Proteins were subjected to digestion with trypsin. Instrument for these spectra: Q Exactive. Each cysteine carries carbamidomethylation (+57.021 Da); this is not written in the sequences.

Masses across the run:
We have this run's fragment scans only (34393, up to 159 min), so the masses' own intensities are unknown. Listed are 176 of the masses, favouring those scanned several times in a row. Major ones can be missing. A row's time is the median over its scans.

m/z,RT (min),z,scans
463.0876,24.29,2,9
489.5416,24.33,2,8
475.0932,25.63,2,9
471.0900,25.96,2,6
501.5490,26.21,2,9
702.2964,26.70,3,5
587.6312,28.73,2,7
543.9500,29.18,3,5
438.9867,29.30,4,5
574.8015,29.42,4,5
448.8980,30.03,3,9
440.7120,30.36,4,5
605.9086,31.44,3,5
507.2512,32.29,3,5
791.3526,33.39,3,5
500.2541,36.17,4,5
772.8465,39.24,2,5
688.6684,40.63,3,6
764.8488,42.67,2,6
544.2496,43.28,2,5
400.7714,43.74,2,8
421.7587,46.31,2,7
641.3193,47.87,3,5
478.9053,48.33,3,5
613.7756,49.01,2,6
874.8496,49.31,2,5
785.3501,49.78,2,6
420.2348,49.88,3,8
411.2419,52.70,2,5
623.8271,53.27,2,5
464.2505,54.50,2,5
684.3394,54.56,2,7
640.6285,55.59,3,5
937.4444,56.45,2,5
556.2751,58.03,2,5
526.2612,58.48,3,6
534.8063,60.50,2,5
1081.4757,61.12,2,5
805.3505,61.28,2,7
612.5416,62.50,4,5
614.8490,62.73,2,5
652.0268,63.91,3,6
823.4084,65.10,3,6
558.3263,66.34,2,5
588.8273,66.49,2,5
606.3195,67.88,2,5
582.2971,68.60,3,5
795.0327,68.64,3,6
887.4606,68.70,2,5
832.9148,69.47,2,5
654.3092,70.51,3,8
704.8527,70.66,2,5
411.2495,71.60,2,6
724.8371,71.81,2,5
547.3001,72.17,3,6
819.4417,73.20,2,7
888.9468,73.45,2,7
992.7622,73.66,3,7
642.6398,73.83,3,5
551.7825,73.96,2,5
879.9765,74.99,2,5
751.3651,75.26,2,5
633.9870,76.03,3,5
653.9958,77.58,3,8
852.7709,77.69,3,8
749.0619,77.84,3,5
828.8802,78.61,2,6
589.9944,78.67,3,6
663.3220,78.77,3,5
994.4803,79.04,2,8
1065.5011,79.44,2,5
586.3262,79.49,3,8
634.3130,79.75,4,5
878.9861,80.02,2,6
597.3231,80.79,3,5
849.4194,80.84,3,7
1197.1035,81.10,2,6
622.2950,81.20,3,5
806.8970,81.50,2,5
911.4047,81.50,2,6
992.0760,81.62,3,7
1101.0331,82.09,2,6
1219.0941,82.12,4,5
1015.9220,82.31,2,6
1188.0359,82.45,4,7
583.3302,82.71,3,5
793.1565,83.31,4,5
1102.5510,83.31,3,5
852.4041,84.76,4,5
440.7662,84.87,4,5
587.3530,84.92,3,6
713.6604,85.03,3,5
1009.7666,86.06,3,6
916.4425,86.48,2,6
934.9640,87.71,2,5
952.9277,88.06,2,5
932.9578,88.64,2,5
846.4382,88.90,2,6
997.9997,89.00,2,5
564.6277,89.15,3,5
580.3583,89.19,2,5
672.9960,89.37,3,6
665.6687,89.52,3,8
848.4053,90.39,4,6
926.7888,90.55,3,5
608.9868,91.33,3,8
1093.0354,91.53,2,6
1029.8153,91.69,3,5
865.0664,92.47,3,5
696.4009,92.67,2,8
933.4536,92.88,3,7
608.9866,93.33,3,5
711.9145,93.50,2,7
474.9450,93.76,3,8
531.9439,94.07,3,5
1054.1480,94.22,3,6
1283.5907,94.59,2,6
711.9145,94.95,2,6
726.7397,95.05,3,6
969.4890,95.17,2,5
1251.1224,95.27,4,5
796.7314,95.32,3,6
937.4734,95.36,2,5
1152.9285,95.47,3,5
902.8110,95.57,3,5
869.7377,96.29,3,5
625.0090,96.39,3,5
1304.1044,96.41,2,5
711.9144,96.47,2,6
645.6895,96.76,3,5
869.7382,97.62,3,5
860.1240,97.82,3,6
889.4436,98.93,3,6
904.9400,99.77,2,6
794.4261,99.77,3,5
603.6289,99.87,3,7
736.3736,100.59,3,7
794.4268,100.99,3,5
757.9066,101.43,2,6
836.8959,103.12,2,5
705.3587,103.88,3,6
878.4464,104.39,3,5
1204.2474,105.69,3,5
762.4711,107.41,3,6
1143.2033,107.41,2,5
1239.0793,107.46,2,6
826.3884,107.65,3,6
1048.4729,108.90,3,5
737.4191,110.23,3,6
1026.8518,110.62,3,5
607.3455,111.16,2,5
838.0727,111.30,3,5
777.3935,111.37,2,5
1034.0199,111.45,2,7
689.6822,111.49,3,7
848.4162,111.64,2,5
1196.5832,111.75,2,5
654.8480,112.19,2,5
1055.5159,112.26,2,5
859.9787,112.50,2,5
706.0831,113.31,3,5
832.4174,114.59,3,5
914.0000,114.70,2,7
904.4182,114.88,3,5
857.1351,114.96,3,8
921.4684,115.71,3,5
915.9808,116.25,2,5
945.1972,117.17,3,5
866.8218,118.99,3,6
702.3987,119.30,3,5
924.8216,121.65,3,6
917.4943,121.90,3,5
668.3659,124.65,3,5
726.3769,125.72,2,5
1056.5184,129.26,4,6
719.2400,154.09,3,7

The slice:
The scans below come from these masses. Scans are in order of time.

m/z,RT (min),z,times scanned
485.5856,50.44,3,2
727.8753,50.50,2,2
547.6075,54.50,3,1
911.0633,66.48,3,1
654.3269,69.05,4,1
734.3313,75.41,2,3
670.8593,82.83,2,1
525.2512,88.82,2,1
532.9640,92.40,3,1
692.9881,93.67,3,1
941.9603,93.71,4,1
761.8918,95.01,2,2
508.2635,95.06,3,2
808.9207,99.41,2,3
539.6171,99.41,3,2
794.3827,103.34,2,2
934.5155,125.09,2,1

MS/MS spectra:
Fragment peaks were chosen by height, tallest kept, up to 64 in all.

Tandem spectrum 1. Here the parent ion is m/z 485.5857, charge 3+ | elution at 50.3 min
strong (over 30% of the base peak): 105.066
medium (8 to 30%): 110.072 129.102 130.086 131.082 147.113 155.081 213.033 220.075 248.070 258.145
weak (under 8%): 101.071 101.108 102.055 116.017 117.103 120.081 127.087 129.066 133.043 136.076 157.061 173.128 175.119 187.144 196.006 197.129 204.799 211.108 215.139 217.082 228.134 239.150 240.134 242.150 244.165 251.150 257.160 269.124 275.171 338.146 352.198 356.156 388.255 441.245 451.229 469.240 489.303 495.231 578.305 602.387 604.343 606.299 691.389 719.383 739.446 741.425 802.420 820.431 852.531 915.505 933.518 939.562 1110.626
Annotated peaks:
- 101.071: imm. Q
- 101.108: imm. K
- 110.072: imm. H
- 129.102: y1-H2O
- 130.086: y1-NH3
- 133.043: imm. C(cam)
- 147.113: y1
- 220.075: a2
- 248.070: b2
- 257.160: y2-H2O
- 258.145: y2-NH3
- 269.124: internal PGN
- 275.171: y2
- 352.198: internal HLT
- 356.156: internal PGNS
- 388.255: y3
- 469.240: internal PGNSL
- 489.303: y4
- 602.387: y5
- 604.343: y11++
- 606.299: internal PGNSLH
- 739.446: y6
- 852.531: y7
- 939.562: y8
- 1110.626: y10
Proposed peptide: SCPGNSLHLTLQK (firm, 99%)

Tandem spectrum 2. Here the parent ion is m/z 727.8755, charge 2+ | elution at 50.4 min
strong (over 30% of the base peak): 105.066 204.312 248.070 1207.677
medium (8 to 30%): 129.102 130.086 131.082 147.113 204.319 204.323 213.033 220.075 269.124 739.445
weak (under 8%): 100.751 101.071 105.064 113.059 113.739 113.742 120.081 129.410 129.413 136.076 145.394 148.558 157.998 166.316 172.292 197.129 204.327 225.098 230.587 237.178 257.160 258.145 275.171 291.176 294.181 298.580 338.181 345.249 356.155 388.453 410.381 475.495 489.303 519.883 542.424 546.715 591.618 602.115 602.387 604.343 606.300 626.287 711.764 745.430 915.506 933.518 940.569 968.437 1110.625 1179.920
Same neutral mass as scan 1, in a different charge state and at about the same time. Recurring here: that scan's b2, y1, y2, y4, y5, y6, y10 and y11++.
Annotated peaks:
- 101.071: imm. Q
- 129.102: y1-H2O
- 130.086: y1-NH3
- 147.113: y1
- 220.075: a2
- 248.070: b2
- 257.160: y2-H2O
- 258.145: y2-NH3
- 269.124: internal PGN
- 275.171: y2
- 338.181: internal SLH
- 356.155: internal PGNS
- 489.303: y4
- 602.387: y5
- 604.343: y11++
- 606.300: internal PGNSLH
- 739.445: y6
- 1110.625: y10
- 1207.677: y11
Proposed peptide: SCPGNSLHLTLQK (firm, 99%)

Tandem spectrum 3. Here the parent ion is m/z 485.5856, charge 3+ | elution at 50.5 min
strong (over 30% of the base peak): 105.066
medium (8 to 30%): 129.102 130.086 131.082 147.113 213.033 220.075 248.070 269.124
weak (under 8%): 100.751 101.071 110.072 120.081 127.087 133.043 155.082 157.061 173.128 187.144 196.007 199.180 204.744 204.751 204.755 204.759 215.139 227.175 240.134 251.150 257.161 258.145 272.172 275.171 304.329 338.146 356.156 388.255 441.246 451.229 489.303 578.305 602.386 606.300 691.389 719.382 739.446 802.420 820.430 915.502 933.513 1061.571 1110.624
The same precursor as scan 1 and at about the same time. Recurring here: scan 1's b2, y1, y2, y3, y4, y5, y6 and y10.
Annotated peaks:
- 101.071: imm. Q
- 110.072: imm. H
- 129.102: y1-H2O
- 130.086: y1-NH3
- 133.043: imm. C(cam)
- 147.113: y1
- 220.075: a2
- 248.070: b2
- 257.161: y2-H2O
- 258.145: y2-NH3
- 269.124: internal PGN
- 275.171: y2
- 356.156: internal PGNS
- 388.255: y3
- 489.303: y4
- 602.386: y5
- 606.300: internal PGNSLH
- 739.446: y6
- 1110.624: y10
Proposed peptide: SCPGNSLHLTLQK (firm, 99%)

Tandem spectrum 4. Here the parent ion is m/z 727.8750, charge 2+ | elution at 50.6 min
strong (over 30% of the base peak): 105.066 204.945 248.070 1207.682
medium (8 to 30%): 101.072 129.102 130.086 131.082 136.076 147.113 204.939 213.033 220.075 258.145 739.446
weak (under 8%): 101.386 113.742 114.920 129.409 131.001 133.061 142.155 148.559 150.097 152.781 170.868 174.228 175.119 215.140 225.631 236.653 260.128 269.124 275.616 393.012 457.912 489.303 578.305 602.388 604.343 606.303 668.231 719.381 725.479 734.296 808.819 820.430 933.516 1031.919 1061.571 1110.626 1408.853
The same neutral mass as scan 1, in a different charge state and at about the same time. Shared peaks include scan 1's b2, y1, y4, y5, y6, y10 and y11++.
Annotated peaks:
- 101.072: imm. Q
- 129.102: y1-H2O
- 130.086: y1-NH3
- 147.113: y1
- 220.075: a2
- 248.070: b2
- 258.145: y2-NH3
- 269.124: internal PGN
- 489.303: y4
- 602.388: y5
- 604.343: y11++
- 606.303: internal PGNSLH
- 739.446: y6
- 1110.626: y10
- 1207.682: y11
Proposed peptide: SCPGNSLHLTLQK (firm, 99%)

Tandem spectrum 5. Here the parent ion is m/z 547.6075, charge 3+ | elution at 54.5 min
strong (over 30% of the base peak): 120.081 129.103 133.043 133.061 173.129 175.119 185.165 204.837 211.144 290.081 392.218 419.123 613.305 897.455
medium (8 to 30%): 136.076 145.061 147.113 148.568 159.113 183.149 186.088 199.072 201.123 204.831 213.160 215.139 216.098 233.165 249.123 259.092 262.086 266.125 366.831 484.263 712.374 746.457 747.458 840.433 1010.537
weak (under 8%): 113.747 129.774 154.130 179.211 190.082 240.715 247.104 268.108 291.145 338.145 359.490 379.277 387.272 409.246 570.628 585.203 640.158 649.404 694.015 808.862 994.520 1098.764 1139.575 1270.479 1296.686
Annotated peaks:
- 133.043: imm. C(cam)
- 175.119: y1
- 185.165: a2
- 213.160: b2
- 338.145: internal EHA
- 419.123: internal CEE
- 484.263: y4
- 613.305: y5
- 712.374: y6
- 840.433: y7
- 897.455: y8
- 1010.537: y9
- 1139.575: y10
Proposed peptide: VLCEEIGQVEHATR (firm, 99%)

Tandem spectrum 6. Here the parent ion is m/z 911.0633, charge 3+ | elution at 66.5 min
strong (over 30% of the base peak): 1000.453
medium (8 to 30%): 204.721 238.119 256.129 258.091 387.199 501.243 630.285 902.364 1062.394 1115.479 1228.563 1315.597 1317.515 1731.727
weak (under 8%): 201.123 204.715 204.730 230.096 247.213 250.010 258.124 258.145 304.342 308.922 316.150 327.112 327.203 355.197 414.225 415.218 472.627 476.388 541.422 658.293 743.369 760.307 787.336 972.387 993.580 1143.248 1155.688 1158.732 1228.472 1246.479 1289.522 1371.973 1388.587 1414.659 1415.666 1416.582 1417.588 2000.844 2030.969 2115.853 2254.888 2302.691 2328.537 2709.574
Annotated peaks:
- 201.123: internal SL
- 230.096: internal CP-CO
- 238.119: internal PSA-H2O
- 256.129: internal PSA
- 258.091: internal CP
- 258.124: b2
- 258.145: internal SAV
- 316.150: internal SLD
- 355.197: internal PSAV
- 387.199: y3
- 414.225: b3
- 415.218: internal VSLD
- 501.243: y4
- 630.285: y5
- 658.293: b5
- 743.369: y6
- 787.336: b6
- 902.364: b7
- 1000.453: y8
- 1062.394: b8
- 1115.479: y9
- 1228.472: b10-H2O
- 1228.563: y10
- 1246.479: b10
- 1289.522: a11
- 1315.597: y11
- 1317.515: b11
- 1388.587: a12
- 1414.659: y12
- 1416.582: b12
- 1417.588: b12 isotope
- 1731.727: b15
Proposed peptide: AWRDEEDCPSAVSLDPCLENPDR (firm, 99%)

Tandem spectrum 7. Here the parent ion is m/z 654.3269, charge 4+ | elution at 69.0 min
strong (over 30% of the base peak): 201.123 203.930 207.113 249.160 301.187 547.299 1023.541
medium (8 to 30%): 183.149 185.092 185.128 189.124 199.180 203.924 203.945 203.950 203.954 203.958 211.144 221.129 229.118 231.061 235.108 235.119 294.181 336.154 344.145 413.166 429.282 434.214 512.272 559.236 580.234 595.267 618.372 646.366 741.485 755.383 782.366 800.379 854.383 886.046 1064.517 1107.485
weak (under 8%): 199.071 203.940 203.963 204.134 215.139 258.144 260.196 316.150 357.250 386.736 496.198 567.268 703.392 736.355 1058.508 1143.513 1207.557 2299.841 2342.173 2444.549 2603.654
Annotated peaks:
- 204.134: y2
- 301.187: y3
- 429.282: y4
- 512.272: y9++
- 782.366: b9-H2O
- 800.379: b9
- 1023.541: y9
- 1143.513: b12
Proposed peptide: GPTSASDIAIDDISFTPCTHVKPGK (good, 90%)

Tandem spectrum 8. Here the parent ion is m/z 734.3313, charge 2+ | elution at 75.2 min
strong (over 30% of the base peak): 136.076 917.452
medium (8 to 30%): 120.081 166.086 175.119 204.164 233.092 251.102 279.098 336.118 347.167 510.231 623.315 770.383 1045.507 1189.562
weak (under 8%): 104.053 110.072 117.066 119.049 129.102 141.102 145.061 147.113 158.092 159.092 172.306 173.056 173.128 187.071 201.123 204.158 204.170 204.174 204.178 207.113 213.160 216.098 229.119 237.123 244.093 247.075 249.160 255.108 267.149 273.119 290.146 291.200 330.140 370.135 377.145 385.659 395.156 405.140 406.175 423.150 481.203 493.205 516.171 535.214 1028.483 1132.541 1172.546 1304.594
Annotated peaks:
- 117.066: internal GS-CO
- 120.081: imm. F
- 136.076: imm. Y
- 145.061: internal GS
- 158.092: y1-NH3
- 173.056: internal DG
- 175.119: y1
- 216.098: internal SQ
- 251.102: a2
- 273.119: y2-NH3
- 279.098: b2
- 290.146: y2
- 330.140: y3-NH3
- 336.118: b3
- 347.167: y3
- 395.156: a4
- 405.140: b4-H2O
- 423.150: b4
- 493.205: y4-NH3
- 510.231: y4
- 623.315: y5
- 770.383: y6
- 917.452: y7
- 1028.483: y8-NH3
- 1045.507: y8
- 1132.541: y9
- 1172.546: y10-NH3
- 1189.562: y10
- 1304.594: y11
Proposed peptide: YDGSQFFLYGDR (firm, 99%)

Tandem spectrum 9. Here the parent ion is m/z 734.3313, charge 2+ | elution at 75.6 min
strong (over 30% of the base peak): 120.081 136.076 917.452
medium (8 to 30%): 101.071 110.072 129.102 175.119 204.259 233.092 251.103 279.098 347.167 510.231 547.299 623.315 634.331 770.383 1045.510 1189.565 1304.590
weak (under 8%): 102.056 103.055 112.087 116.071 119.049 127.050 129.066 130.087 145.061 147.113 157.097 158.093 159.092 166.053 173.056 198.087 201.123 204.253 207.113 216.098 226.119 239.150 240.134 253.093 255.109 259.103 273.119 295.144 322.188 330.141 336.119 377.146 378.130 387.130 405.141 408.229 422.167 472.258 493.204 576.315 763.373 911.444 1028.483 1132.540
Same precursor as scan 8 and at about the same time. Shared peaks include that scan's y4, y5, y6, y7, y8, y9, y10 and y11.
Annotated peaks:
- 101.071: imm. Q
- 112.087: imm. R-NH3
- 120.081: imm. F
- 127.050: internal GS-H2O
- 136.076: imm. Y
- 145.061: internal GS
- 158.093: y1-NH3
- 173.056: internal DG
- 175.119: y1
- 198.087: internal SQ-H2O
- 216.098: internal SQ
- 251.103: a2
- 273.119: y2-NH3
- 279.098: b2
- 295.144: internal FF
- 330.141: y3-NH3
- 336.119: b3
- 347.167: y3
- 405.141: b4-H2O
- 408.229: internal FFL
- 493.204: y4-NH3
- 510.231: y4
- 623.315: y5
- 770.383: y6
- 917.452: y7
- 1028.483: y8-NH3
- 1045.510: y8
- 1132.540: y9
- 1189.565: y10
- 1304.590: y11
Proposed peptide: YDGSQFFLYGDR (firm, 99%)

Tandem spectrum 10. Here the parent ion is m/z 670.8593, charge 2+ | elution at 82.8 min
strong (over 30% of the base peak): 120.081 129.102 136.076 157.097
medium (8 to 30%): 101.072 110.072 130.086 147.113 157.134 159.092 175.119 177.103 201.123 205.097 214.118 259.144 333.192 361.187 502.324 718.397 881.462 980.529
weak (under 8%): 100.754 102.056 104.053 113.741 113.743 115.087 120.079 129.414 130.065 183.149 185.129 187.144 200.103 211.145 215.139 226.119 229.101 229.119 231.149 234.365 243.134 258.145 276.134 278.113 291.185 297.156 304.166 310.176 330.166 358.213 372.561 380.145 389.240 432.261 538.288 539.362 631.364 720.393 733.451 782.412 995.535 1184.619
Annotated peaks:
- 102.056: imm. E
- 120.081: imm. F
- 129.102: a2
- 130.086: y1-NH3
- 136.076: imm. Y
- 147.113: y1
- 157.097: b2
- 177.103: internal GF-CO
- 205.097: internal GF
- 214.118: b3
- 215.139: internal EL-CO
- 243.134: internal EL
- 258.145: y2-H2O
- 304.166: internal VGF
- 330.166: internal SEL
- 333.192: a4
- 361.187: b4
- 380.145: internal YSE
- 389.240: y3
- 502.324: y4
- 631.364: y5
- 718.397: y6
- 881.462: y7
- 980.529: y8
- 1184.619: y10
Proposed peptide: GVGFVYSELLEK (firm, 99%)

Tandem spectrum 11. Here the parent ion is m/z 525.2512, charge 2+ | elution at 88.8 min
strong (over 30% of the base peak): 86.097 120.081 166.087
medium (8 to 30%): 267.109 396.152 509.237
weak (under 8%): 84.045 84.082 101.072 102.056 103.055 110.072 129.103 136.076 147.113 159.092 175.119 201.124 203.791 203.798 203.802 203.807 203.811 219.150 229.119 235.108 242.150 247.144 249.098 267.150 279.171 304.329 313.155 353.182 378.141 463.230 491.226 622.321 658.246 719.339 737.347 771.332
Annotated peaks:
- 84.045: imm. E-H2O
- 86.097: imm. L/I
- 102.056: a1
- 110.072: imm. H
- 120.081: imm. F
- 166.087: y1
- 201.124: internal ID-CO
- 229.119: internal ID
- 249.098: b2-H2O
- 267.109: b2
- 313.155: y2
- 378.141: b3-H2O
- 396.152: b3
- 491.226: b4-H2O
- 509.237: b4
- 622.321: b5
- 719.339: b6-H2O
- 737.347: b6
Proposed peptide: EHEIIDFF (firm, 99%)

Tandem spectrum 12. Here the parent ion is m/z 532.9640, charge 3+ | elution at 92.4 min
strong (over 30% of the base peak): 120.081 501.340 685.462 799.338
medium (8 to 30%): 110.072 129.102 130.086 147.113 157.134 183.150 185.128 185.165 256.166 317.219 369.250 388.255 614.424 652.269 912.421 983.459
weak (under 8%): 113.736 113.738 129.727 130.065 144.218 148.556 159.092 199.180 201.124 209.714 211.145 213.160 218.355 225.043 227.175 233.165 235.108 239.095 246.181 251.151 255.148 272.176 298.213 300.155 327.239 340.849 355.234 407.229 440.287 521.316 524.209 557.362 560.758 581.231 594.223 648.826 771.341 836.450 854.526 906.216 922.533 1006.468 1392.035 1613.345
Annotated peaks:
- 110.072: imm. H
- 120.081: imm. F
- 129.102: y1-H2O
- 130.086: y1-NH3
- 147.113: y1
- 157.134: internal LA-CO
- 185.128: internal LA
- 199.180: internal IL-CO
- 227.175: internal IL
- 246.181: y2
- 256.166: internal LAA
- 298.213: internal LAI
- 317.219: y3
- 355.234: internal LAAV
- 369.250: internal AILA
- 388.255: y4
- 501.340: y5
- 524.209: b5
- 581.231: b6
- 614.424: y6
- 652.269: b7
- 685.462: y7
- 771.341: a8
- 799.338: b8
- 912.421: b9
- 983.459: b10
Proposed peptide: AGEHEGAFLAILAAVK (firm, 99%)

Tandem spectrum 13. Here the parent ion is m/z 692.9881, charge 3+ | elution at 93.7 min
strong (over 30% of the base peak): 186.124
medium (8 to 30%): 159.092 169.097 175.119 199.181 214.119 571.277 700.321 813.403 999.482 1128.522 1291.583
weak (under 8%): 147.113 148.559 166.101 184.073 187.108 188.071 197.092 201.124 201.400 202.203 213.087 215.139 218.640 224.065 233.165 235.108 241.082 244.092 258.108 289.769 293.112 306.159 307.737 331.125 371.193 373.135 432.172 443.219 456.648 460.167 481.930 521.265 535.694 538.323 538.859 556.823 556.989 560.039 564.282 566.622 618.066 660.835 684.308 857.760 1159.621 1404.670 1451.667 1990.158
Annotated peaks:
- 159.092: imm. W
- 169.097: internal VS-H2O
- 175.119: y1
- 186.124: a2
- 187.108: internal VS
- 197.092: b2-NH3
- 214.119: b2
- 244.092: internal DQ
- 258.108: internal QE
- 293.112: internal YE
- 306.159: y2
- 331.125: internal SDQ
- 371.193: internal QEL
- 373.135: internal DQE
- 443.219: y3
- 460.167: internal SDQE
- 571.277: y4
- 700.321: y5
- 813.403: y6
- 999.482: y7
- 1128.522: y8
- 1291.583: y9
- 1404.670: y10
Proposed peptide: NVSDQELYEWIEQHMR (firm, 99%)

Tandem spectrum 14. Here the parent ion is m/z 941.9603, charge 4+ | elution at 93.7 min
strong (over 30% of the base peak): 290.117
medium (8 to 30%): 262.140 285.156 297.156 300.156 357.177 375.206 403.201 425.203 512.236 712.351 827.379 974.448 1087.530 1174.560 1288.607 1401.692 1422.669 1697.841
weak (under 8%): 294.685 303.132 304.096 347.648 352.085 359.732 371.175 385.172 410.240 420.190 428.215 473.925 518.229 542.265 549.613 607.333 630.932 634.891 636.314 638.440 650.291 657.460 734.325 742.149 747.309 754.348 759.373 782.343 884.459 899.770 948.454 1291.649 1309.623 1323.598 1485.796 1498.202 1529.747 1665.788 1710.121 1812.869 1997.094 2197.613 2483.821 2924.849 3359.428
Annotated peaks: nothing assigned
Proposed peptide: no peptide assigned

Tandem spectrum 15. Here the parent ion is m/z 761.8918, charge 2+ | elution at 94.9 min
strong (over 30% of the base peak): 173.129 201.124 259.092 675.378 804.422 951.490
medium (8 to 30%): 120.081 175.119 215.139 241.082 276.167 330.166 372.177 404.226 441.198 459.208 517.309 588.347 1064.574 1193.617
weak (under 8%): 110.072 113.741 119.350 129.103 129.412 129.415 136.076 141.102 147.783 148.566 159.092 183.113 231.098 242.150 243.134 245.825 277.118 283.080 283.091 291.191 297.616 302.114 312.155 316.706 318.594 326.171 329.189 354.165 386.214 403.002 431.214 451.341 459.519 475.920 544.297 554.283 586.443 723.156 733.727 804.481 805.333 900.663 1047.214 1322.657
Annotated peaks:
- 120.081: imm. F
- 173.129: a2
- 175.119: y1
- 183.113: b2-H2O
- 201.124: b2
- 215.139: internal LE-CO
- 231.098: internal EE-CO
- 241.082: internal EE-H2O
- 242.150: internal IQ
- 243.134: internal LE
- 259.092: internal EE
- 276.167: y2
- 277.118: internal FE
- 312.155: b3-H2O
- 329.189: y6-H2O++
- 330.166: b3
- 354.165: internal LEE-H2O
- 372.177: internal LEE
- 386.214: y3-H2O
- 404.226: y3
- 431.214: a4
- 441.198: b4-H2O
- 459.208: b4
- 517.309: y4
- 554.283: b5-H2O
- 588.347: y5
- 675.378: y6
- 804.422: y7
- 951.490: y8
- 1064.574: y9
- 1193.617: y10
- 1322.657: y11
Proposed peptide: SLEEIFESAIQTR (firm, 99%)

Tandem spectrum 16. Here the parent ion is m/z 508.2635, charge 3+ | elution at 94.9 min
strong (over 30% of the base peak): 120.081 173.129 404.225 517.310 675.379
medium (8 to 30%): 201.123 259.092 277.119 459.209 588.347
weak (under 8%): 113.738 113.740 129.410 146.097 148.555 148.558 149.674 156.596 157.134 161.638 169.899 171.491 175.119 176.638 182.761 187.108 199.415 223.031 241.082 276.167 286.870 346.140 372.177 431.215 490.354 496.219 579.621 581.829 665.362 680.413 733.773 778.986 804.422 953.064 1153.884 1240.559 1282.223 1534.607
The same neutral mass as scan 15, in a different charge state and at about the same time. Shared peaks include that scan's b4, y1, y2, y3, y4, y5, y6 and y7.
Annotated peaks:
- 120.081: imm. F
- 173.129: a2
- 175.119: y1
- 201.123: b2
- 241.082: internal EE-H2O
- 259.092: internal EE
- 276.167: y2
- 277.119: internal FE
- 372.177: internal LEE
- 404.225: y3
- 431.215: a4
- 459.209: b4
- 517.310: y4
- 588.347: y5
- 675.379: y6
- 804.422: y7
Proposed peptide: SLEEIFESAIQTR (firm, 99%)

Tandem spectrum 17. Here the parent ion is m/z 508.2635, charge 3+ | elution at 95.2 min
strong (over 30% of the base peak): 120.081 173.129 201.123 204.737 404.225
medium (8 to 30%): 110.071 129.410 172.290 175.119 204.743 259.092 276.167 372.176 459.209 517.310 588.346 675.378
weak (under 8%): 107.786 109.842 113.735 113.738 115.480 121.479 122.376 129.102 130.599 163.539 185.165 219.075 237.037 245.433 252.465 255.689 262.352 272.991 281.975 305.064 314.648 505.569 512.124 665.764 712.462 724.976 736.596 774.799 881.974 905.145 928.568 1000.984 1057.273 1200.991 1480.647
The same precursor as scan 16 and at about the same time. Recurring here: that scan's b2, b4, y1, y2, y3, y4, y5 and y6.
Annotated peaks:
- 120.081: imm. F
- 173.129: a2
- 175.119: y1
- 201.123: b2
- 259.092: internal EE
- 276.167: y2
- 372.176: internal LEE
- 404.225: y3
- 459.209: b4
- 517.310: y4
- 588.346: y5
- 675.378: y6
Proposed peptide: SLEEIFESAIQTR (firm, 99%)

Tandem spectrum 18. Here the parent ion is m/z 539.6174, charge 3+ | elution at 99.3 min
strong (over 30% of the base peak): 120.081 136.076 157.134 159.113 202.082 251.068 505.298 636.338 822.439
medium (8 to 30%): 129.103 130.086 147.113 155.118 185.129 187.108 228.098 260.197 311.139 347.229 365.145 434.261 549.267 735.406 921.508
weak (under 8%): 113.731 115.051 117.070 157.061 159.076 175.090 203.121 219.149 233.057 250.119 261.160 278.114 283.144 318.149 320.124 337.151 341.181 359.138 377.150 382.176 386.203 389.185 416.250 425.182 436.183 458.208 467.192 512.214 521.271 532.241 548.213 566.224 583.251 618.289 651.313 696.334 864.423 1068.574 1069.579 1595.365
Annotated peaks:
- 120.081: imm. F
- 129.103: y1-H2O
- 130.086: y1-NH3
- 136.076: imm. Y
- 147.113: y1
- 157.134: a2
- 159.076: internal AS
- 159.113: internal VS-CO
- 185.129: b2
- 187.108: internal VS
- 202.082: internal SN
- 250.119: internal NY-CO
- 260.197: y2
- 278.114: internal NY
- 283.144: internal YF-CO
- 311.139: internal YF
- 318.149: internal SVM
- 347.229: y3
- 365.145: internal SNY
- 377.150: internal MASS
- 386.203: b4
- 389.185: internal SVMA
- 416.250: y4-H2O
- 425.182: internal NYF
- 434.261: y4
- 505.298: y5
- 512.214: internal SNYF
- 521.271: a5
- 532.241: b5-NH3
- 549.267: b5
- 636.338: y6
- 696.334: b6
- 735.406: y7
- 822.439: y8
- 864.423: b8-H2O
- 921.508: y9
- 1068.574: y10
- 1069.579: y10 isotope
Proposed peptide: AISNYFVSVMASSLK (firm, 99%)

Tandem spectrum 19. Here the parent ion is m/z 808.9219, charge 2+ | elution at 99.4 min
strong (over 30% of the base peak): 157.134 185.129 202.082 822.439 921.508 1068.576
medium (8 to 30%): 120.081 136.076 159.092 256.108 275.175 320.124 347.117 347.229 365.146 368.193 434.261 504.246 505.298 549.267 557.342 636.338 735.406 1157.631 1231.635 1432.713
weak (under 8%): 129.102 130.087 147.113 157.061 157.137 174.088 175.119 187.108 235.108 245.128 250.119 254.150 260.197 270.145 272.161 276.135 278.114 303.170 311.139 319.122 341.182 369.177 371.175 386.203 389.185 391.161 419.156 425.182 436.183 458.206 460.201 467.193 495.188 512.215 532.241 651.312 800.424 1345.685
Same neutral mass as scan 18, at another charge and at about the same time. The peaks in common include scan 18's y3, y4, y5, y6, y7, y8, y9 and y10.
Annotated peaks:
- 120.081: imm. F
- 129.102: y1-H2O
- 130.087: y1-NH3
- 136.076: imm. Y
- 147.113: y1
- 157.134: a2
- 174.088: internal SN-CO
- 185.129: b2
- 187.108: internal VS
- 202.082: internal SN
- 250.119: internal NY-CO
- 254.150: b3-H2O
- 260.197: y2
- 272.161: b3
- 278.114: internal NY
- 311.139: internal YF
- 347.229: y3
- 365.146: internal SNY
- 368.193: b4-H2O
- 369.177: b4-NH3
- 386.203: b4
- 389.185: internal SVMA
- 425.182: internal NYF
- 434.261: y4
- 505.298: y5
- 512.215: internal SNYF
- 532.241: b5-NH3
- 549.267: b5
- 636.338: y6
- 735.406: y7
- 822.439: y8
- 921.508: y9
- 1068.576: y10
- 1231.635: y11
- 1345.685: y12
- 1432.713: y13
Proposed peptide: AISNYFVSVMASSLK (firm, 99%)

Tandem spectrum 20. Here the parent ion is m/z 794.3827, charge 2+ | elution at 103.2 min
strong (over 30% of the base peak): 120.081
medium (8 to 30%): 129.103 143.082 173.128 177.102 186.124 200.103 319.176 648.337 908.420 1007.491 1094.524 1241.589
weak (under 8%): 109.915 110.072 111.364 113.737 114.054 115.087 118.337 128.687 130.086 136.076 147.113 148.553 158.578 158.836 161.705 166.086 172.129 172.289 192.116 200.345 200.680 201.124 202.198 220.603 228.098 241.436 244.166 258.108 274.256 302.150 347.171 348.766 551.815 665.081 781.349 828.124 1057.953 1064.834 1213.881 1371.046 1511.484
Annotated peaks:
- 115.087: a2
- 120.081: imm. F
- 129.103: y1-H2O
- 130.086: y1-NH3
- 143.082: b2
- 147.113: y1
- 200.103: b3
- 258.108: internal EQ
- 319.176: a4
- 347.171: b4
- 648.337: y5
- 908.420: y7
- 1007.491: y8
- 1094.524: y9
- 1241.589: y10
Proposed peptide: AAGFFSVMEQELMK (firm, 99%)

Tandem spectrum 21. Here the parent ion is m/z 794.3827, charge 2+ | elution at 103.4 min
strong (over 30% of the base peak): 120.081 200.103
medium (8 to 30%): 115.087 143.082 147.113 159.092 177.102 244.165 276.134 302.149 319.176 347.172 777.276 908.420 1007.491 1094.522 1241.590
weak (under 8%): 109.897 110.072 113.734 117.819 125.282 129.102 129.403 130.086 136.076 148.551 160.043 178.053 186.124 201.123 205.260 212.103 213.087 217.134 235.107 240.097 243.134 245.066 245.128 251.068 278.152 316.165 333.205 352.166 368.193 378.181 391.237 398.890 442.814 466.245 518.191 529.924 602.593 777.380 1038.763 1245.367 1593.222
The same precursor as scan 20 and at about the same time. The peaks in common include scan 20's b2, b3, b4, y1, y7, y8, y9 and y10.
Annotated peaks:
- 115.087: a2
- 120.081: imm. F
- 129.102: y1-H2O
- 130.086: y1-NH3
- 143.082: b2
- 147.113: y1
- 200.103: b3
- 235.107: internal FS
- 243.134: internal EL
- 276.134: internal AGF
- 278.152: y2
- 319.176: a4
- 347.172: b4
- 352.166: internal GFF
- 391.237: y3
- 518.191: internal MEQE
- 777.380: y6
- 908.420: y7
- 1007.491: y8
- 1094.522: y9
- 1241.590: y10
Proposed peptide: AAGFFSVMEQELMK (firm, 99%)

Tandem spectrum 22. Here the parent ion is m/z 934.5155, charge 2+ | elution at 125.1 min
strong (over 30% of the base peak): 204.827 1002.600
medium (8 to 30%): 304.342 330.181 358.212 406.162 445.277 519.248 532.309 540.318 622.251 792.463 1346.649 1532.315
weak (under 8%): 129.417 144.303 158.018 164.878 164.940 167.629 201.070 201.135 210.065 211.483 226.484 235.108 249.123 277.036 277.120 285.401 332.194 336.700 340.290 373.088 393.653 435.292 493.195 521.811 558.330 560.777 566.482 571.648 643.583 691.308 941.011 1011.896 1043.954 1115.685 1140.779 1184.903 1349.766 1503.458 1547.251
Annotated peaks:
- 330.181: b3-H2O
- 332.194: y3
- 358.212: internal FLP
- 406.162: internal FEE
- 445.277: y4
- 493.195: internal SFEE
- 519.248: internal EEFL
- 532.309: y5
- 558.330: internal PIFLS
- 792.463: y7
- 1002.600: y9
- 1115.685: y10
Proposed peptide: ISFEEFLPIFLSIGQK (good, 90%)

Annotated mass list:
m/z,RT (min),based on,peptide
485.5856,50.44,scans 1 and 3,SCPGNSLHLTLQK
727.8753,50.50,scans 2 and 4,SCPGNSLHLTLQK
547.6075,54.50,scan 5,VLCEEIGQVEHATR
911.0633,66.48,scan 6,AWRDEEDCPSAVSLDPCLENPDR
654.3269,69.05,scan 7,GPTSASDIAIDDISFTPCTHVKPGK
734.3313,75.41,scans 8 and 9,YDGSQFFLYGDR
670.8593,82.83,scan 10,GVGFVYSELLEK
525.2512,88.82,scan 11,EHEIIDFF
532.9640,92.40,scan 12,AGEHEGAFLAILAAVK
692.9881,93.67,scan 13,NVSDQELYEWIEQHMR
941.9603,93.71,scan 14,not assigned
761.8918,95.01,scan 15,SLEEIFESAIQTR
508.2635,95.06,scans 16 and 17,SLEEIFESAIQTR
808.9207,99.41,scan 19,AISNYFVSVMASSLK
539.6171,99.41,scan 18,AISNYFVSVMASSLK
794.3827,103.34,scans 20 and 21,AAGFFSVMEQELMK
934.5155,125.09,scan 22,ISFEEFLPIFLSIGQK